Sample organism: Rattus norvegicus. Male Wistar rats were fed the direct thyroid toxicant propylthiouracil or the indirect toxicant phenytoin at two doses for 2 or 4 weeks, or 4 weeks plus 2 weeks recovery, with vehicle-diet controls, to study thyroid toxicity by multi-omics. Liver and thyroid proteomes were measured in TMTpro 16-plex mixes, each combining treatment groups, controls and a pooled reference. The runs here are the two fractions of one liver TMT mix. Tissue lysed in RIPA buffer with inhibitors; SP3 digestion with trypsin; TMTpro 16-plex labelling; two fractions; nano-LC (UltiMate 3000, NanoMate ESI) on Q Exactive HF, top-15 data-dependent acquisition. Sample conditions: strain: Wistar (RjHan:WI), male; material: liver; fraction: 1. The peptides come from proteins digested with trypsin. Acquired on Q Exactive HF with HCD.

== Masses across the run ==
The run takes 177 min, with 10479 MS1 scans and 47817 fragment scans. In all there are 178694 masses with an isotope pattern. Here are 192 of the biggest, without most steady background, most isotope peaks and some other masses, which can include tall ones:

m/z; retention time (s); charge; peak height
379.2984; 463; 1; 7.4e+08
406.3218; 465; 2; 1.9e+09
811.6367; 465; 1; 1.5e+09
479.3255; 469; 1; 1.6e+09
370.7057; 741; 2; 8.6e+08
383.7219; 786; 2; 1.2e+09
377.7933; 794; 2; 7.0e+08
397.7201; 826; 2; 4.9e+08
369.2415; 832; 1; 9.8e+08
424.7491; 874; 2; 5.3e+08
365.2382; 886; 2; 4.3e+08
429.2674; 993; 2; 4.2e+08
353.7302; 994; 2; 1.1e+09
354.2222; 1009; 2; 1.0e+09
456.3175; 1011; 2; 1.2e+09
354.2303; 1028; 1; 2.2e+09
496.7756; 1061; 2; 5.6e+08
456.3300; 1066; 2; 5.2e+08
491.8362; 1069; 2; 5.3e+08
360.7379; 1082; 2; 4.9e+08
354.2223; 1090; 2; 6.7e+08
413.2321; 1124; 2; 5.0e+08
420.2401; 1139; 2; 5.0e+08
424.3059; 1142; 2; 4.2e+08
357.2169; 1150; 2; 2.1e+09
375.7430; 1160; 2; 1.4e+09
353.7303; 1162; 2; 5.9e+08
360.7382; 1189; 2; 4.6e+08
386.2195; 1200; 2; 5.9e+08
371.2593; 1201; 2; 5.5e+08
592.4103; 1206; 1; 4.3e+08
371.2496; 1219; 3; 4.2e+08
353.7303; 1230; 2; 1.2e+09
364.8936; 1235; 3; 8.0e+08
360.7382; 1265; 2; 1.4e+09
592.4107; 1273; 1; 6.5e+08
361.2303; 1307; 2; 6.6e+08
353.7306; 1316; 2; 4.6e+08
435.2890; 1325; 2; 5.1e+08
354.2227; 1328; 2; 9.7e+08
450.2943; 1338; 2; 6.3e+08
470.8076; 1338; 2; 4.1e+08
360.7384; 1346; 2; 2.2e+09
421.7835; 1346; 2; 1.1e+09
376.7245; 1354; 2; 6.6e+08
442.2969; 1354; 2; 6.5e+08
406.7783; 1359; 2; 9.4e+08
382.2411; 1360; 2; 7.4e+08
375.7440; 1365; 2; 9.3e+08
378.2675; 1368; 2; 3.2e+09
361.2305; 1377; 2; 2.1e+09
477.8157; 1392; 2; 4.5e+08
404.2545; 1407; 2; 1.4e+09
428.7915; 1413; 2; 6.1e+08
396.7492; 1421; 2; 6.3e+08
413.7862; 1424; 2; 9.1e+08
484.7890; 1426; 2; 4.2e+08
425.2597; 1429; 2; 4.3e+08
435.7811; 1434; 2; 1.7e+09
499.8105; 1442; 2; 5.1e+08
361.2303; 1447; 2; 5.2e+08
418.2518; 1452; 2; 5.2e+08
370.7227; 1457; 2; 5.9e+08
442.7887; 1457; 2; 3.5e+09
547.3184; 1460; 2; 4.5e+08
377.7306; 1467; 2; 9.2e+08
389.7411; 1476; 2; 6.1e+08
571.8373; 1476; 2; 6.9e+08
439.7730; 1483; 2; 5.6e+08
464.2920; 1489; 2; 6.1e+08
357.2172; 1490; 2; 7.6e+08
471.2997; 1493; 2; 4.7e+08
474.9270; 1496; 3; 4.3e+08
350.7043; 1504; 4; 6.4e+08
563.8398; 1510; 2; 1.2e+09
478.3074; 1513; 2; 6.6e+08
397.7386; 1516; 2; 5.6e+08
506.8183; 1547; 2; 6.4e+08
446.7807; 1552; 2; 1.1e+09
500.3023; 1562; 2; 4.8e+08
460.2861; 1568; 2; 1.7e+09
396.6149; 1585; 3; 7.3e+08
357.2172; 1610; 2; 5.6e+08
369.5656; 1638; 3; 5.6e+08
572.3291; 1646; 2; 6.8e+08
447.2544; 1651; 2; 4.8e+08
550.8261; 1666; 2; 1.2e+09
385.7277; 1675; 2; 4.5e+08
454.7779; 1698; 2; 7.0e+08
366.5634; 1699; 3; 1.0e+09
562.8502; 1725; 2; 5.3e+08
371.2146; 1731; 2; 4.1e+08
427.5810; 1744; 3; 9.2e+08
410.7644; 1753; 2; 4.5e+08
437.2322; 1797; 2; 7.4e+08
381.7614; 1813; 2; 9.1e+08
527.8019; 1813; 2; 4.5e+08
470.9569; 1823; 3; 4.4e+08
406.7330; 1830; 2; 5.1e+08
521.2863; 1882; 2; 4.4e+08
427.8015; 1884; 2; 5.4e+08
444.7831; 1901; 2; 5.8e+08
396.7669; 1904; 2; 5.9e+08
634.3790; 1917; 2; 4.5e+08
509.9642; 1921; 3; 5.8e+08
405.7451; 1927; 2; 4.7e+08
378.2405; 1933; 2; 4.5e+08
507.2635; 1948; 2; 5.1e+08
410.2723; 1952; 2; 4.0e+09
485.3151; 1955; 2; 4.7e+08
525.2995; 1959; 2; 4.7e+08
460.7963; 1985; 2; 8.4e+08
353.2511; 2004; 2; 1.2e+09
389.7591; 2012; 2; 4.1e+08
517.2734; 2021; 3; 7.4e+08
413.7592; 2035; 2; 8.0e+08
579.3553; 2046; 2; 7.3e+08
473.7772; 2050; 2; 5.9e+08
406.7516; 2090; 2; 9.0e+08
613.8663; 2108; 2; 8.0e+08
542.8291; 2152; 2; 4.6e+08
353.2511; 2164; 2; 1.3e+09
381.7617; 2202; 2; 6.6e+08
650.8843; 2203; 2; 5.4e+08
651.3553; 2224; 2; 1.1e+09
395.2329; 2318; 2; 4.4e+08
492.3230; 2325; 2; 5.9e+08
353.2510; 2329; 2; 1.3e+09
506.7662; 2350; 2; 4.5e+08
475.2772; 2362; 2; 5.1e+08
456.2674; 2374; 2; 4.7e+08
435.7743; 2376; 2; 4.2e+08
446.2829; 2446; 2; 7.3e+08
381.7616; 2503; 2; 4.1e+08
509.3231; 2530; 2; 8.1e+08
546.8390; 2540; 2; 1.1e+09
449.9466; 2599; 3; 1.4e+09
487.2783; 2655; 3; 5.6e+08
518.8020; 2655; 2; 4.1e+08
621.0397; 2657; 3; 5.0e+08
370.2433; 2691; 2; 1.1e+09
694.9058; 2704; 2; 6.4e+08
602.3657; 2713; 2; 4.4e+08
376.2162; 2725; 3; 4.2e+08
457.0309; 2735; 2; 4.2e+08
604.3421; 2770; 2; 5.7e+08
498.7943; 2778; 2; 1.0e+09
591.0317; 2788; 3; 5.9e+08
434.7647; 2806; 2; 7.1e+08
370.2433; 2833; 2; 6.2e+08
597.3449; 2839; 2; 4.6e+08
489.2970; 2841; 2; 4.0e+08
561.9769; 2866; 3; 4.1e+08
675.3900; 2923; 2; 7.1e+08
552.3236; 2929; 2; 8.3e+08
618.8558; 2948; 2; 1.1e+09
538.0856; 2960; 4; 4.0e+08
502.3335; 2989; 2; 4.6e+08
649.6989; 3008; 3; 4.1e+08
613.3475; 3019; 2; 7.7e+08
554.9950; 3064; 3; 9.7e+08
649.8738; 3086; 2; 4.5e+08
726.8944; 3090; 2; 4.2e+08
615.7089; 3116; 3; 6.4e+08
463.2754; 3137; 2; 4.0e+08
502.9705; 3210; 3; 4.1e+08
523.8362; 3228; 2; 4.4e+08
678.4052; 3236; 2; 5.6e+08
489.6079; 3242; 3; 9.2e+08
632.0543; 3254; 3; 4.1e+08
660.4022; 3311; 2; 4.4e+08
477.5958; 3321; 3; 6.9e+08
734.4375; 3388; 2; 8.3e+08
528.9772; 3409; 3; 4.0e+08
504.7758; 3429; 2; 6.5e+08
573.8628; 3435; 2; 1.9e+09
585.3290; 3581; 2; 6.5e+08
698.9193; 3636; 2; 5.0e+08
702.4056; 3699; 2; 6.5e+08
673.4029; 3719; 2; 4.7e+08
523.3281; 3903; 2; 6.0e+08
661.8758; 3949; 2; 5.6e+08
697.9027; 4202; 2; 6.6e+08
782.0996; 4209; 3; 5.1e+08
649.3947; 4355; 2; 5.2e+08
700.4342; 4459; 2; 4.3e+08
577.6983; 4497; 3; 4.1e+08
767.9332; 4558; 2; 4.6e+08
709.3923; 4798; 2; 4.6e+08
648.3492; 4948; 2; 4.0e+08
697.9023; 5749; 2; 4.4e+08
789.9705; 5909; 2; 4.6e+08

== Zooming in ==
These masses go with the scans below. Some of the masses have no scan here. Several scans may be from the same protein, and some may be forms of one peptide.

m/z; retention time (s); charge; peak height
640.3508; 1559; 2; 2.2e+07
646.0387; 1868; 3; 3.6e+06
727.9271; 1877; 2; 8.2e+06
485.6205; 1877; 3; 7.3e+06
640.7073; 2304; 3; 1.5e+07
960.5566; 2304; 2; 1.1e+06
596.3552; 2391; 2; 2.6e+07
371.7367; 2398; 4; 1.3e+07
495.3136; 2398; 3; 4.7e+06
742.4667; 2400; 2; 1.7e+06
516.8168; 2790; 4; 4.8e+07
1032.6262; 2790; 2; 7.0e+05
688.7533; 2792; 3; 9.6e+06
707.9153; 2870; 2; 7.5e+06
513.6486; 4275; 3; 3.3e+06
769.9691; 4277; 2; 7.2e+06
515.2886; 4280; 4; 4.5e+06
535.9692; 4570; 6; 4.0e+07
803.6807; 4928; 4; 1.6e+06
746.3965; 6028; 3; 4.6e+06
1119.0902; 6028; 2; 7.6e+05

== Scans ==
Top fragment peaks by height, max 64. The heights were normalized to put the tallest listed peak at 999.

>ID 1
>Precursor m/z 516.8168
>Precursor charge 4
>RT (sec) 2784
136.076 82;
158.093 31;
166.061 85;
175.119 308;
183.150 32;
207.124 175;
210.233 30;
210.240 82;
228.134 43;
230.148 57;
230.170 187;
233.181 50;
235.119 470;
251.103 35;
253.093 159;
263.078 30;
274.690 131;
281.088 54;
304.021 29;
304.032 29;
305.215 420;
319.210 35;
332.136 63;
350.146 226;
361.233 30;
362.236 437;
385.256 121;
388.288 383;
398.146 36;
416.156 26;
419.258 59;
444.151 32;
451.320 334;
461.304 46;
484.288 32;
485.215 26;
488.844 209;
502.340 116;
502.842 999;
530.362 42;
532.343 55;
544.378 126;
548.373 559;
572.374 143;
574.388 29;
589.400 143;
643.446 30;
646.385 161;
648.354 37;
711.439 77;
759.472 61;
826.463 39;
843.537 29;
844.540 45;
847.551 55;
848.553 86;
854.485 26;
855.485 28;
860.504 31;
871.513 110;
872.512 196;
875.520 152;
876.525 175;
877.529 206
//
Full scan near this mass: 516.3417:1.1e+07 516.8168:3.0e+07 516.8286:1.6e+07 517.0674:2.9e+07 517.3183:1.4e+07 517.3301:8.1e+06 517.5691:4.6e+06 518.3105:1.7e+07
Ranked matches:
* (+304.21)-GPLK(+304.21)PHDYPK(+304.21) [confident, 99%]
Protein: Phytanoyl-CoA dioxygenase, peroxisomal (Phyh, P57093)
Marked peaks: 502.842: b4 2+; 548.373: y2; 362.236: b1; 305.215: cleaved tag; 451.320: y1; 350.146: PHD internal; 572.374: b3; 274.690: y2 2+; 544.378: a3; 136.076: immonium Y; 711.439: y3; 530.362: y2-H2O; 826.463: y4; 643.446: PLK(+304.21) internal; 416.156: HDY internal

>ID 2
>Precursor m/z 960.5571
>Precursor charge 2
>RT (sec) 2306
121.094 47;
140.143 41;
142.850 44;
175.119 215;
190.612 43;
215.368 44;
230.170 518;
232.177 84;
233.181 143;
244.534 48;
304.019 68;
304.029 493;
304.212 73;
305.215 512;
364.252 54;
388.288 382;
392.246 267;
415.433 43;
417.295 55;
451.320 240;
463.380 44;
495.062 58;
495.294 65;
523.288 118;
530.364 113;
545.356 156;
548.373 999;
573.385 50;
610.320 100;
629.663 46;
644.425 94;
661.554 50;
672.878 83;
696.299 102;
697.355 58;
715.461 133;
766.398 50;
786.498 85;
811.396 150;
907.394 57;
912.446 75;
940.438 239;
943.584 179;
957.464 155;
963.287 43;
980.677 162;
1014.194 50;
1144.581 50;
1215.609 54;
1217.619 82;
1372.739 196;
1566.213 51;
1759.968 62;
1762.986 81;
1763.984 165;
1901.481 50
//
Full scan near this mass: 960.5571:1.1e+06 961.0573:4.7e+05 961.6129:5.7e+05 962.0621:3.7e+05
Ranked matches:
* (+304.21)-SMSSNEK(+304.21)PK(+304.21) [confident, 99%]
Protein: Protein ERGIC-53 (Lman1, Q62902)
Marked peaks: 548.373: y2; 305.215: cleaved tag; 392.246: b1; 451.320: y1; 940.438: b6; 1372.739: b7; 980.677: y3; 811.396: b5; 523.288: b2; 530.364: y2-H2O; 610.320: b3; 912.446: a6; 495.294: a2; 697.355: b4; 364.252: a1

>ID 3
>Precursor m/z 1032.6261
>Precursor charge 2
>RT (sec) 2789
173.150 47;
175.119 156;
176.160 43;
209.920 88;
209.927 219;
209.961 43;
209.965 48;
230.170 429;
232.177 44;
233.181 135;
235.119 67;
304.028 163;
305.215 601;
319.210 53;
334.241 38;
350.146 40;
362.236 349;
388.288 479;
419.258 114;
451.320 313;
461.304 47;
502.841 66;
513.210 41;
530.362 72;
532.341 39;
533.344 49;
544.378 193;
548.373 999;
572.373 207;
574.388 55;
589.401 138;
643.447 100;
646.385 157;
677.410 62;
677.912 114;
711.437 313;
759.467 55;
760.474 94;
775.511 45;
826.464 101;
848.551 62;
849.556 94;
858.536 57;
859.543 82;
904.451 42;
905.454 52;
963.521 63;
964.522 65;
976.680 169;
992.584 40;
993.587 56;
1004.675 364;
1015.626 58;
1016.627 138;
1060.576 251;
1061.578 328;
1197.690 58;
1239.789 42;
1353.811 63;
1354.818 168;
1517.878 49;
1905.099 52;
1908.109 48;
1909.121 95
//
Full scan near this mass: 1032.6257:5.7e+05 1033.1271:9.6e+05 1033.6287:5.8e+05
The same neutral mass as scan 1, at another charge and at about the same time. Shared peaks include that scan's b1, b3, y1, y2, y3 and y4.
Ranked matches:
* (+304.21)-GPLK(+304.21)PHDYPK(+304.21) [confident, 99%]
Protein: Phytanoyl-CoA dioxygenase, peroxisomal (Phyh, P57093)
Marked peaks: 548.373: y2; 305.215: cleaved tag; 1004.675: b4; 362.236: b1; 1061.578: y6 M+1; 711.437: y3; 451.320: y1; 1060.576: y6; 572.373: b3; 544.378: a3; 976.680: a4; 826.464: y4; 643.447: PLK(+304.21) internal; 530.362: y2-H2O; 964.522: y5 M+1; 1353.811: b7; 963.521: y5; 677.410: b7 2+; 513.210: PHDY internal; 350.146: PHD internal; 992.584: PLK(+304.21)PHD internal; 334.241: a1

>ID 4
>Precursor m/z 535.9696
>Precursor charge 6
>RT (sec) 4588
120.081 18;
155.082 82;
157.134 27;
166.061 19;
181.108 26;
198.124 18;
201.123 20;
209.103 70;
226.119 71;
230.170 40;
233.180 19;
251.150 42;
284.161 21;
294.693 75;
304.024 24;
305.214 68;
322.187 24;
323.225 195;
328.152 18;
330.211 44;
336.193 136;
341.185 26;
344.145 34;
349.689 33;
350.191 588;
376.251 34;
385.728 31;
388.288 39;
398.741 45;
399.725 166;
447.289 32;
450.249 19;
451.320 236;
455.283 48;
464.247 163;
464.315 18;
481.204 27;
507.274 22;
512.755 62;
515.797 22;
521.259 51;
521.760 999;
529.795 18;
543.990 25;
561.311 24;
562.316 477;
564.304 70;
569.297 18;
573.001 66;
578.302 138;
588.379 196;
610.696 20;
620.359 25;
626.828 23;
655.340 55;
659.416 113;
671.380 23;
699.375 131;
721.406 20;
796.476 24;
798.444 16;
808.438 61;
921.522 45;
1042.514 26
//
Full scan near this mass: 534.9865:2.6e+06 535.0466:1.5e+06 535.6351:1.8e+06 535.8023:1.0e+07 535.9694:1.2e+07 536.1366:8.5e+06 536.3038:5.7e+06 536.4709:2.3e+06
Ranked matches: unidentified

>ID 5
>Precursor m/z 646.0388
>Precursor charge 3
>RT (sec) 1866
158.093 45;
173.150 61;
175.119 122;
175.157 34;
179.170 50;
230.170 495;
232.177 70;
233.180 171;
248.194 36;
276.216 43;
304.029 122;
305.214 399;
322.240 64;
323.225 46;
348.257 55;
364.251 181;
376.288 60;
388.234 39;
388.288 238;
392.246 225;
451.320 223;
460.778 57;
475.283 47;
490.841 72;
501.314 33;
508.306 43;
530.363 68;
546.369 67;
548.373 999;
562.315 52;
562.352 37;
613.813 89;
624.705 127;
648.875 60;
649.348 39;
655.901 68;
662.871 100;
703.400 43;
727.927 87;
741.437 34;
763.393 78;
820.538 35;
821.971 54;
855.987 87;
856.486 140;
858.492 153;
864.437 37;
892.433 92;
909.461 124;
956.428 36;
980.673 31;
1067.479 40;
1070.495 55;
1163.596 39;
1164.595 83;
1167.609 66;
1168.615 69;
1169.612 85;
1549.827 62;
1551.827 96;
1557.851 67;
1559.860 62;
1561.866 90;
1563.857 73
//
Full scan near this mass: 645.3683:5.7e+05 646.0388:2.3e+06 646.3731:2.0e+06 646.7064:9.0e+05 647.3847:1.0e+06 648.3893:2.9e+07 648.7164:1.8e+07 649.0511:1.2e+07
Compared with scan 2, this peptide measures about 15.99 Da heavier. Recurring here: scan 2's b1, y1, y2 and y3. Shifted by that mass: scan 2's b6 to 956.428.
Ranked matches:
* (+304.21)-SM(+15.99)SSNEK(+304.21)PK(+304.21) [confident, 99%]
Protein: Protein ERGIC-53 (Lman1, Q62902)
Marked peaks: 548.373: y2; 305.214: cleaved tag; 392.246: b1; 451.320: y1; 364.251: a1; 624.705: precursor-CH4SO 3+; 892.433: b6-CH4SO; 763.393: b5-CH4SO; 490.841: y3 2+; 530.363: y2-H2O; 655.901: y6 2+; 562.315: b3-CH4SO; 475.283: b2-CH4SO; 649.348: b4-CH4SO; 956.428: b6; 980.673: y3

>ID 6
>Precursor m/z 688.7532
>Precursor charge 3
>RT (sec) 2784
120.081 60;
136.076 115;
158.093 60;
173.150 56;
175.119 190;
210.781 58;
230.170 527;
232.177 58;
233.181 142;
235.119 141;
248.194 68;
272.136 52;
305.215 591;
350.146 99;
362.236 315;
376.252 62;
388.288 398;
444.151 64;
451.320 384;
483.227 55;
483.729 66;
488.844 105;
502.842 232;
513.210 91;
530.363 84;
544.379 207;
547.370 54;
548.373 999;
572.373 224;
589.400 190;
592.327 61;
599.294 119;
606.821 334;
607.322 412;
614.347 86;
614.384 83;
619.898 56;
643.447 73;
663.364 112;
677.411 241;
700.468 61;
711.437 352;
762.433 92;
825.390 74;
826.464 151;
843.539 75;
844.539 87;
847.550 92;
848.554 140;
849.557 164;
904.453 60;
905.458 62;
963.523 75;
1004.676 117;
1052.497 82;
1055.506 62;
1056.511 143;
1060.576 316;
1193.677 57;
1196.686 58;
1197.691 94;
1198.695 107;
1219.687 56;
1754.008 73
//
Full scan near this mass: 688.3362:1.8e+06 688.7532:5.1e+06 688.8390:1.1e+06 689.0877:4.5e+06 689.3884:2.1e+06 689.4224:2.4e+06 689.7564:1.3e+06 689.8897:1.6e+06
Same neutral mass as scan 3, in a different charge state and at about the same time. Recurring here: that scan's b4, b7 2+, y1, y2, y3, y4, y5 and y6.
Ranked matches:
* (+304.21)-GPLK(+304.21)PHDYPK(+304.21) [confident, 99%]
Protein: Phytanoyl-CoA dioxygenase, peroxisomal (Phyh, P57093)
Marked peaks: 548.373: y2; 305.215: cleaved tag; 451.320: y1; 711.437: y3; 1060.576: y6; 362.236: b1; 677.411: b7 2+; 502.842: b4 2+; 572.373: b3; 544.379: a3; 826.464: y4; 1004.676: b4; 136.076: immonium Y; 350.146: PHD internal; 513.210: PHDY internal; 530.363: y2-H2O; 963.523: y5; 643.447: PLK(+304.21) internal; 619.898: b6 2+

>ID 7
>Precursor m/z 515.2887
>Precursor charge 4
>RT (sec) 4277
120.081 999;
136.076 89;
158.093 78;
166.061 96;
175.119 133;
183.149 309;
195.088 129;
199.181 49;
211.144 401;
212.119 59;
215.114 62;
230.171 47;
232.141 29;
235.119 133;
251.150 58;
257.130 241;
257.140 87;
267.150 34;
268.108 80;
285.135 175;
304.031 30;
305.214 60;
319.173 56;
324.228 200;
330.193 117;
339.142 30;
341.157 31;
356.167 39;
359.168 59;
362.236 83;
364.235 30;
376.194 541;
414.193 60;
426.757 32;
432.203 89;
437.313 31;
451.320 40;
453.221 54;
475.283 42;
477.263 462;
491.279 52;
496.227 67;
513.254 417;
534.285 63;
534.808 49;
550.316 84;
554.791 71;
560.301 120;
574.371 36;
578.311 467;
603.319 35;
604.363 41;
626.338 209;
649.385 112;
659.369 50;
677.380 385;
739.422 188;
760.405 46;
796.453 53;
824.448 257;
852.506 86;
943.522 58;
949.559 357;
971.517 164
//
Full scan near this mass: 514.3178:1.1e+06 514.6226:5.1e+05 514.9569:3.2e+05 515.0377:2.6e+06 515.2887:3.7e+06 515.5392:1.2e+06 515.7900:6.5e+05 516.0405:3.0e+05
Ranked matches:
* (+304.21)-GDTVFFHPLLIHGSGR isolated at M+1 [confident, 99%]
Protein: Phytanoyl-CoA dioxygenase, peroxisomal (Phyh, P57093)
Marked peaks: 120.081: immonium F; 376.194: y4; 578.311: b3; 477.263: b2; 513.254: y5; 211.144: PL internal; 677.380: b4; 949.559: y9; 183.149: PL-CO internal; 824.448: b5; 257.130: y5 2+; 626.338: y6; 324.228: PLL internal; 739.422: y7; 285.135: FH internal; 971.517: b6; 175.119: y1; 235.119: HP internal; 195.088: HG internal; 560.301: b3-H2O; 649.385: a4; 432.203: FFH internal; 257.140: FH-CO internal; 852.506: y8; 550.316: a3; 362.236: b1; 158.093: y1-NH3; 554.791: b7 2+; 496.227: y5-NH3; 215.114: y2-NH3; 305.214: cleaved tag; 359.168: y4-NH3; 251.150: IH internal; 943.522: a6; 319.173: y3; 796.453: a5; 659.369: b4-H2O; 534.808: y10-H2O 2+; 475.283: y9 2+; 574.371: PLLIH internal; 603.319: b8 2+; 426.757: y8 2+; 437.313: PLLI internal; 364.235: LIH internal; 339.142: HGSG internal; 232.141: y2

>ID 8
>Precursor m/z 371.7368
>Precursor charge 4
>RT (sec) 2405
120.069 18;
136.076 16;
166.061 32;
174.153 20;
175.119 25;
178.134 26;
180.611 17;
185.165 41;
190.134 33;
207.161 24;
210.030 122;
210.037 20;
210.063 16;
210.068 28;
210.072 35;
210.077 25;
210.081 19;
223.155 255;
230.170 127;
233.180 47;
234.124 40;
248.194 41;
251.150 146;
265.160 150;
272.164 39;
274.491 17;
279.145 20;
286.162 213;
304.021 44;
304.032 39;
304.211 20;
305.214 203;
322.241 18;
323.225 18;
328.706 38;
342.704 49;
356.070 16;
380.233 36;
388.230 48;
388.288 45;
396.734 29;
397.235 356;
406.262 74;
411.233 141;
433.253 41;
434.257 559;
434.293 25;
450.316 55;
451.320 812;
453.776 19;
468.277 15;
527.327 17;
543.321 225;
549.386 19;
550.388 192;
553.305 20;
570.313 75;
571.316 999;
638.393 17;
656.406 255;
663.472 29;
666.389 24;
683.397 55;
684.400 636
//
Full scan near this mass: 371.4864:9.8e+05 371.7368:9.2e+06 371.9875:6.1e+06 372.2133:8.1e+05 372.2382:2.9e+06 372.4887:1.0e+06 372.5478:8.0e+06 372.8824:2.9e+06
Ranked matches:
* (+304.21)-EHLHIVK(+304.21) [confident, 99%]
Protein: Protein ERGIC-53 (Lman1, Q62902)
Marked peaks: 571.316: b2; 451.320: y1; 684.400: b3; 434.257: b1; 223.155: HL-CO internal; 656.406: a3; 543.321: a2; 286.162: b2 2+; 305.214: cleaved tag; 550.388: y2; 251.150: HL internal; 411.233: b4 2+; 406.262: a1; 342.704: b3 2+; 663.472: y3; 434.293: y1-NH3; 666.389: b3-H2O; 553.305: b2-H2O; 274.491: b4 3+

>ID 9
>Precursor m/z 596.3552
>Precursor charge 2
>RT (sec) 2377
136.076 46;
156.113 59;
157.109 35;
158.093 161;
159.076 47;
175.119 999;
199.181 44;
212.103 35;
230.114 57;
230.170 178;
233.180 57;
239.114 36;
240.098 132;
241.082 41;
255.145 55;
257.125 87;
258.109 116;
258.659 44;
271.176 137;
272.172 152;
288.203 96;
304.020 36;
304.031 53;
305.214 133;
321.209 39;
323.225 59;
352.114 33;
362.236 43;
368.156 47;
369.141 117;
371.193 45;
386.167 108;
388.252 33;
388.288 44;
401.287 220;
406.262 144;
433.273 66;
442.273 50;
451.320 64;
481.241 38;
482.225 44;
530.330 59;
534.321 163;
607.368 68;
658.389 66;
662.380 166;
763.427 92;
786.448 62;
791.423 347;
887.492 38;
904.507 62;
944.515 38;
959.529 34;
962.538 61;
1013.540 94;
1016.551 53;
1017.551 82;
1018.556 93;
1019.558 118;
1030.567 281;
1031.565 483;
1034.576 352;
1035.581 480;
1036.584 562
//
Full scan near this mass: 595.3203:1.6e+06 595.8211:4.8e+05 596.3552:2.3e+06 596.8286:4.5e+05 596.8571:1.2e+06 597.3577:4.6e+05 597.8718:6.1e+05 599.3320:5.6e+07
Ranked matches:
* (+304.21)-TQQEILR [confident, 99%]
Protein: a variant or close relative of Protein ERGIC-53 (Lman1, Q62902)
Marked peaks: 175.119: y1; 791.423: b4; 401.287: y3; 662.380: b3; 534.321: b2; 158.093: y1-NH3; 406.262: b1; 271.176: y2-NH3; 305.214: cleaved tag; 386.167: QQE internal; 288.203: y2; 763.427: a4; 658.389: y5; 786.448: y6; 904.507: b5; 530.330: y4; 368.156: QQE-H2O internal; 371.193: QEI internal; 157.109: y1-H2O

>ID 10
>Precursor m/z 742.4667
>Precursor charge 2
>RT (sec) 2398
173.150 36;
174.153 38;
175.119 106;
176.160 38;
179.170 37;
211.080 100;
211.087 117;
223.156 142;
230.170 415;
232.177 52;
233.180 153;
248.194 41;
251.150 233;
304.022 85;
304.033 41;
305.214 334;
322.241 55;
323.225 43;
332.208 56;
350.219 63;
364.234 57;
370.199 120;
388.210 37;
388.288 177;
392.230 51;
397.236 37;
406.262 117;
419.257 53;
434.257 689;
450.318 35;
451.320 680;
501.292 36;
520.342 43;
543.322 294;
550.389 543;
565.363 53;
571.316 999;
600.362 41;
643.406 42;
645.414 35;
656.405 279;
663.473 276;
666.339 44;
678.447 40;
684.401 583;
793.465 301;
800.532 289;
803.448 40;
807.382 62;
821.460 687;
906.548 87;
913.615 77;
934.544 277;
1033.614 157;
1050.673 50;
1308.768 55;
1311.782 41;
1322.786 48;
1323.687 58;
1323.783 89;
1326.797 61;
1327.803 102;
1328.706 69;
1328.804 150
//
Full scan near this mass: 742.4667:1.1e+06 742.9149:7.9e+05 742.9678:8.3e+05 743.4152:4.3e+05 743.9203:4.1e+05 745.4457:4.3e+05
Same neutral mass as scan 8, in a different charge state and at about the same time. Shared peaks include that scan's b1, b2, b3, y1, y2 and y3.
Ranked matches:
* (+304.21)-EHLHIVK(+304.21) [confident, 99%]
Protein: Protein ERGIC-53 (Lman1, Q62902)
Marked peaks: 571.316: b2; 434.257: b1; 821.460: b4; 451.320: y1; 684.401: b3; 550.389: y2; 305.214: cleaved tag; 793.465: a4; 543.322: a2; 800.532: y4; 656.405: a3; 934.544: b5; 663.473: y3; 251.150: HL internal; 1033.614: b6; 223.156: HL-CO internal; 406.262: a1; 906.548: a5; 913.615: y5; 350.219: HIV internal; 364.234: LHI internal; 1050.673: y6; 803.448: b4-H2O; 388.210: HLH internal; 501.292: HLHI internal

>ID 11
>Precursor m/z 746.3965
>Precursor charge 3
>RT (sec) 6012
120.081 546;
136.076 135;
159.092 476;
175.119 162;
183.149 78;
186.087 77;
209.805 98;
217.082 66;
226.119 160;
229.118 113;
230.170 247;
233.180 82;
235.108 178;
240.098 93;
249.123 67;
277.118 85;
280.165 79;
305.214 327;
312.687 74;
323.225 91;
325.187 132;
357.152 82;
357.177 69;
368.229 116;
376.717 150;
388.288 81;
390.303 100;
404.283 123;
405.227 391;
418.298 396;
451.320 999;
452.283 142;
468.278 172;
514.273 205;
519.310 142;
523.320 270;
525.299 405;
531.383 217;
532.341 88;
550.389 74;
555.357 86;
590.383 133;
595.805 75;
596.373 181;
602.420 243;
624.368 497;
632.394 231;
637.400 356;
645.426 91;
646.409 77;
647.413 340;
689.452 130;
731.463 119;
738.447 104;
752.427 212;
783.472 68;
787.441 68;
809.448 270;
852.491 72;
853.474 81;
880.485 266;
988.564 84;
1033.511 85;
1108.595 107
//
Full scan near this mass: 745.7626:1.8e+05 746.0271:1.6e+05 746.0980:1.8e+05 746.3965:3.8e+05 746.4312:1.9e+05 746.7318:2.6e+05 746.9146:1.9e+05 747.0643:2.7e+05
Ranked matches:
* (+304.21)-YGVQGALDFEDTWK(+304.21) [confident, 99%]
Protein: Phytanoyl-CoA dioxygenase, peroxisomal (Phyh, P57093)
Marked peaks: 451.320: y1; 120.081: immonium F; 624.368: b3; 159.092: immonium W; 525.299: b2; 637.400: y2; 305.214: cleaved tag; 809.448: b5; 880.485: b6; 752.427: b4; 596.373: a3; 468.278: b1; 136.076: immonium Y; 229.118: LD internal; 1108.595: b8; 738.447: y3; 277.118: FE internal; 853.474: y4; 186.087: QG internal; 852.491: a6; 357.177: GALD internal; 249.123: FE-CO internal; 217.082: DT internal

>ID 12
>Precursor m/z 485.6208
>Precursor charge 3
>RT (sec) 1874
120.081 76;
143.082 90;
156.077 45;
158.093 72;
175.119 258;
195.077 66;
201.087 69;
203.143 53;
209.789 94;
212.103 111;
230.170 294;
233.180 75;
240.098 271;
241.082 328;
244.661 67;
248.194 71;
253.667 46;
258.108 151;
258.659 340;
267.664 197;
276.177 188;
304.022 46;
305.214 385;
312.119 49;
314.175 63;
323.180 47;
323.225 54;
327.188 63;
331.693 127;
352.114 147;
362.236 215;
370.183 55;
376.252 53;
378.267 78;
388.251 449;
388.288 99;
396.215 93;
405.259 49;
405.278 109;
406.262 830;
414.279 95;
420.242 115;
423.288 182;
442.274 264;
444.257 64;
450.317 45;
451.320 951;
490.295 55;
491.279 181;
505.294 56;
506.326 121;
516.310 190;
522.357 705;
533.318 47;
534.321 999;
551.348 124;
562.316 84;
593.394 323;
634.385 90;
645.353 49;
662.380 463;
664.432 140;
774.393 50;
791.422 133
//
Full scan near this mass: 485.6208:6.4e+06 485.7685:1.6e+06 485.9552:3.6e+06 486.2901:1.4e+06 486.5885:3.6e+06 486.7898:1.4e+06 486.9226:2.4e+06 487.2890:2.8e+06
Ranked matches:
* (+304.21)-TQQEAAAK(+304.21) [confident, 99%]
Protein: Protein ERGIC-53 (Lman1, Q62902)
Marked peaks: 534.321: b2; 451.320: y1; 406.262: b1; 522.357: y2; 662.380: b3; 305.214: cleaved tag; 593.394: y3; 240.098: QE-H2O internal; 516.310: b2-H2O; 258.108: QE internal; 664.432: y4; 791.422: b4; 506.326: a2; 634.385: a3; 143.082: AA internal; 378.267: a1; 201.087: EA internal; 774.393: b4-NH3; 645.353: b3-NH3

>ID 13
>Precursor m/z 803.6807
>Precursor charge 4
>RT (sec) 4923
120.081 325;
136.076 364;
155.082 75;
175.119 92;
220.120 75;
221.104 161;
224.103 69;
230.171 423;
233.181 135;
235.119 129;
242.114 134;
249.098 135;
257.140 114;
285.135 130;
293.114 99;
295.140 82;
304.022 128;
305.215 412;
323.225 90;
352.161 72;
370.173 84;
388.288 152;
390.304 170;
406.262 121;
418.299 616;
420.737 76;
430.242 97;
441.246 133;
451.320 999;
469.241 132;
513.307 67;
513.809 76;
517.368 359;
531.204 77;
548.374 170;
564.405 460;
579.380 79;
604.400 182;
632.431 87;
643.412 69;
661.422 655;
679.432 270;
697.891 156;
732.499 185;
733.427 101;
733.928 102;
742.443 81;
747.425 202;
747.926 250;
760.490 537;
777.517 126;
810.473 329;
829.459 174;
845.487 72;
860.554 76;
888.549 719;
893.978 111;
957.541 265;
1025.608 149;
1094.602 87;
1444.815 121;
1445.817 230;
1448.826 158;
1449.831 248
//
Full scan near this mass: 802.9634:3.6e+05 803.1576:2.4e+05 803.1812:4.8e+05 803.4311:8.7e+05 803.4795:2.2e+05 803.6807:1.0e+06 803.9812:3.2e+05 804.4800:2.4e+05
Ranked matches:
* (+304.21)-LVSGVQHPGSAGVYETTQHFMDIK(+304.21) isolated at M+2 [confident, 99%]
Protein: Protein ERGIC-53 (Lman1, Q62902)
Marked peaks: 451.320: y1; 888.549: b6; 661.422: b4; 418.299: b1; 760.490: b5; 564.405: y2; 305.215: cleaved tag; 136.076: immonium Y; 517.368: b2; 810.473: y4; 120.081: immonium F; 679.432: y3; 957.541: y5; 747.926: b13 2+ M+1; 747.425: b13 2+; 732.499: a5; 604.400: b3; 390.304: a1; 697.891: b12 2+; 1025.608: b7; 242.114: PGS internal; 469.241: PGSAGV internal; 285.135: HF internal; 235.119: HP internal; 257.140: HF-CO internal; 293.114: YE internal; 1094.602: y6; 370.173: PGSAG internal; 531.204: HFMD internal; 513.809: b7 2+ M+1; 860.554: a6; 155.082: PG internal; 643.412: b4-H2O; 224.103: PGS-H2O internal; 513.307: b7 2+

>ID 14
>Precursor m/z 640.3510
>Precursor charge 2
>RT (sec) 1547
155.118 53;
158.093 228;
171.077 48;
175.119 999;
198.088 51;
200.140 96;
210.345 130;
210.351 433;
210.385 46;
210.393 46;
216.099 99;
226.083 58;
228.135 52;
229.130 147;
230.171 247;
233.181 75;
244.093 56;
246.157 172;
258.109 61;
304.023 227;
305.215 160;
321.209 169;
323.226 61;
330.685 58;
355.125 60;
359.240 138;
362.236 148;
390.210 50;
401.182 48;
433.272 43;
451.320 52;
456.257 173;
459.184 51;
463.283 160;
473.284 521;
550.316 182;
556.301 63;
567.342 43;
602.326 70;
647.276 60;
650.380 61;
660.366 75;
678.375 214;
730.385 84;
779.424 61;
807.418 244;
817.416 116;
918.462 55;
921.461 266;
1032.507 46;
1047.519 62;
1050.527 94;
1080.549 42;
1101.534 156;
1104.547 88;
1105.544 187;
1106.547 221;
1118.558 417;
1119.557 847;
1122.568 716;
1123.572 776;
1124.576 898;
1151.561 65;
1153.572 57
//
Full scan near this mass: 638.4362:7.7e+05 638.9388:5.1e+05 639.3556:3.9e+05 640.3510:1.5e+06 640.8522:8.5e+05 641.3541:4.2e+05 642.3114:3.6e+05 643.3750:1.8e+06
Ranked matches:
* (+304.21)-GTSQENIAR [confident, 99%]
Protein: Phytanoyl-CoA dioxygenase, peroxisomal (Phyh, P57093)
Marked peaks: 175.119: y1; 473.284: y4; 921.461: b6; 807.418: b5; 158.093: y1-NH3; 678.375: b4; 550.316: b3; 456.257: y4-NH3; 246.157: y2; 305.215: cleaved tag; 463.283: b2; 362.236: b1; 229.130: y2-NH3; 359.240: y3; 817.416: y7; 730.385: y6; 660.366: b4-H2O; 602.326: y5; 650.380: a4; 779.424: a5; 918.462: y8; 459.184: SQEN internal

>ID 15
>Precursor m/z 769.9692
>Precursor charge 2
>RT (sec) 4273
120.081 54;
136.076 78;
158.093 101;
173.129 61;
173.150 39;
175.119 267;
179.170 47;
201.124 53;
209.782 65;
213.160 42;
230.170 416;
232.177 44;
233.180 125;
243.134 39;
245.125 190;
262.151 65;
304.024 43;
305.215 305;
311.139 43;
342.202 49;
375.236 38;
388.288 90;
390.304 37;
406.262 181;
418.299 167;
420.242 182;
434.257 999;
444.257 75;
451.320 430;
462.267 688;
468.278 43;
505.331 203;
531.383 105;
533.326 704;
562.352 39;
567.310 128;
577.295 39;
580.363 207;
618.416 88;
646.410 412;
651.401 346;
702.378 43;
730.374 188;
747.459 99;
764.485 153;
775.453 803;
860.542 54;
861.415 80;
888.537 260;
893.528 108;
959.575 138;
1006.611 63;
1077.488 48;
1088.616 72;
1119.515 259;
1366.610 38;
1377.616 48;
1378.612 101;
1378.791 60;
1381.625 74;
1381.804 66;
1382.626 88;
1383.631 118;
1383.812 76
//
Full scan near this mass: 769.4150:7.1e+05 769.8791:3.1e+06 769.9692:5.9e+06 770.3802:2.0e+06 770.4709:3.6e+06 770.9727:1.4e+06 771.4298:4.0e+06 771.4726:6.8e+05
Ranked matches:
* (+304.21)-EVIEIAEK(+304.21) [confident, 99%]
Protein: Phytanoyl-CoA dioxygenase, peroxisomal (Phyh, P57093)
Marked peaks: 434.257: b1; 775.453: b4; 533.326: b2; 451.320: y1; 646.410: b3; 651.401: y3; 305.215: cleaved tag; 888.537: b5; 580.363: y2; 505.331: a2; 406.262: a1; 764.485: y4; 959.575: b6; 893.528: y5; 747.459: y4-NH3; 618.416: a3; 1088.616: b7; 1006.611: y6; 860.542: a5; 342.202: VIE internal; 213.160: VI internal; 243.134: IE internal; 562.352: y2-H2O

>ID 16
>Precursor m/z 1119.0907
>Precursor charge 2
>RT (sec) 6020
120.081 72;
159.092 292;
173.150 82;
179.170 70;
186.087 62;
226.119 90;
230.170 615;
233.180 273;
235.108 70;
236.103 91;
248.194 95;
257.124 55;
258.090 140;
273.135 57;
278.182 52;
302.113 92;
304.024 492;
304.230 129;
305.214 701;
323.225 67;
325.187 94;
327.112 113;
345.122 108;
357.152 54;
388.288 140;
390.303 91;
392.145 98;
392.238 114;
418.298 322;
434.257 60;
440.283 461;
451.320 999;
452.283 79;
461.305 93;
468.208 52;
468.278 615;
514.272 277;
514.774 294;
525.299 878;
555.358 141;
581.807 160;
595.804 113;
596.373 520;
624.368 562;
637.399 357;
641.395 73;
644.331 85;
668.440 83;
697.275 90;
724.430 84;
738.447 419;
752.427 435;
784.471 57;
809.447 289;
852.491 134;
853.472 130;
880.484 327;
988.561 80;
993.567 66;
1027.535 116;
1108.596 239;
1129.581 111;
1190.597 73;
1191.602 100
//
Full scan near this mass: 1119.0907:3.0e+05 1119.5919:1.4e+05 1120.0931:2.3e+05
Same neutral mass as scan 11, at another charge and at about the same time. The peaks in common include that scan's b4, b5, b6, b8, y1, y2, y3 and y4.
Ranked matches:
* (+304.21)-YGVQGALDFEDTWK(+304.21) [confident, 99%]
Protein: Phytanoyl-CoA dioxygenase, peroxisomal (Phyh, P57093)
Marked peaks: 451.320: y1; 525.299: b2; 305.214: cleaved tag; 468.278: b1; 624.368: b3; 596.373: a3; 440.283: a1; 752.427: b4; 738.447: y3; 637.399: y2; 880.484: b6; 159.092: immonium W; 809.447: b5; 1108.596: b8; 852.491: a6; 853.472: y4; 1129.581: y6; 392.145: DFE internal; 724.430: a4; 120.081: immonium F; 993.567: b7; 186.087: QG internal; 257.124: QGA internal

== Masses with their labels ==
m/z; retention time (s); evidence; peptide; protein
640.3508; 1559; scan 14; (+304.21)-GTSQENIAR; Phyh
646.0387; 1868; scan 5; (+304.21)-SM(+15.99)SSNEK(+304.21)PK(+304.21); Lman1
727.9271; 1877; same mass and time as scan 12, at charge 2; (+304.21)-TQQEAAAK(+304.21); Lman1
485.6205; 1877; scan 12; (+304.21)-TQQEAAAK(+304.21); Lman1
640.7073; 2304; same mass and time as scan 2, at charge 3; (+304.21)-SMSSNEK(+304.21)PK(+304.21); Lman1
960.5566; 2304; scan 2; (+304.21)-SMSSNEK(+304.21)PK(+304.21); Lman1
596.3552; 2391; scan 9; (+304.21)-TQQEILR; a variant or close relative of Lman1
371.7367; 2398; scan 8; (+304.21)-EHLHIVK(+304.21); Lman1
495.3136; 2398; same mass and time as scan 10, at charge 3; (+304.21)-EHLHIVK(+304.21); Lman1
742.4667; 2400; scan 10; (+304.21)-EHLHIVK(+304.21); Lman1
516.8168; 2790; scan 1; (+304.21)-GPLK(+304.21)PHDYPK(+304.21); Phyh
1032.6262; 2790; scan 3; (+304.21)-GPLK(+304.21)PHDYPK(+304.21); Phyh
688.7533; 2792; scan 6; (+304.21)-GPLK(+304.21)PHDYPK(+304.21); Phyh
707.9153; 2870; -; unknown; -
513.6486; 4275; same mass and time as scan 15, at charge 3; (+304.21)-EVIEIAEK(+304.21); Phyh
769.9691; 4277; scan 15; (+304.21)-EVIEIAEK(+304.21); Phyh
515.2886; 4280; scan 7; (+304.21)-GDTVFFHPLLIHGSGR isolated at M+1; Phyh
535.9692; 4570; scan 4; unknown; -
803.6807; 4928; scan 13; (+304.21)-LVSGVQHPGSAGVYETTQHFMDIK(+304.21) isolated at M+2; Lman1
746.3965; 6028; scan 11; (+304.21)-YGVQGALDFEDTWK(+304.21); Phyh
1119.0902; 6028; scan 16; (+304.21)-YGVQGALDFEDTWK(+304.21); Phyh

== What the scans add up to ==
- Scans 1, 3, 6, 7, 11, 14, 15 and 16: 5 peptides of Phytanoyl-CoA dioxygenase, peroxisomal (Phyh, P57093). These scans cover residues 215-224, 253-268, 294-310 and 312-325 of its 338 residues.
- Scans 2, 5, 8, 9, 10, 12 and 13: 5 peptides of Protein ERGIC-53 (Lman1, Q62902) or of its close relatives.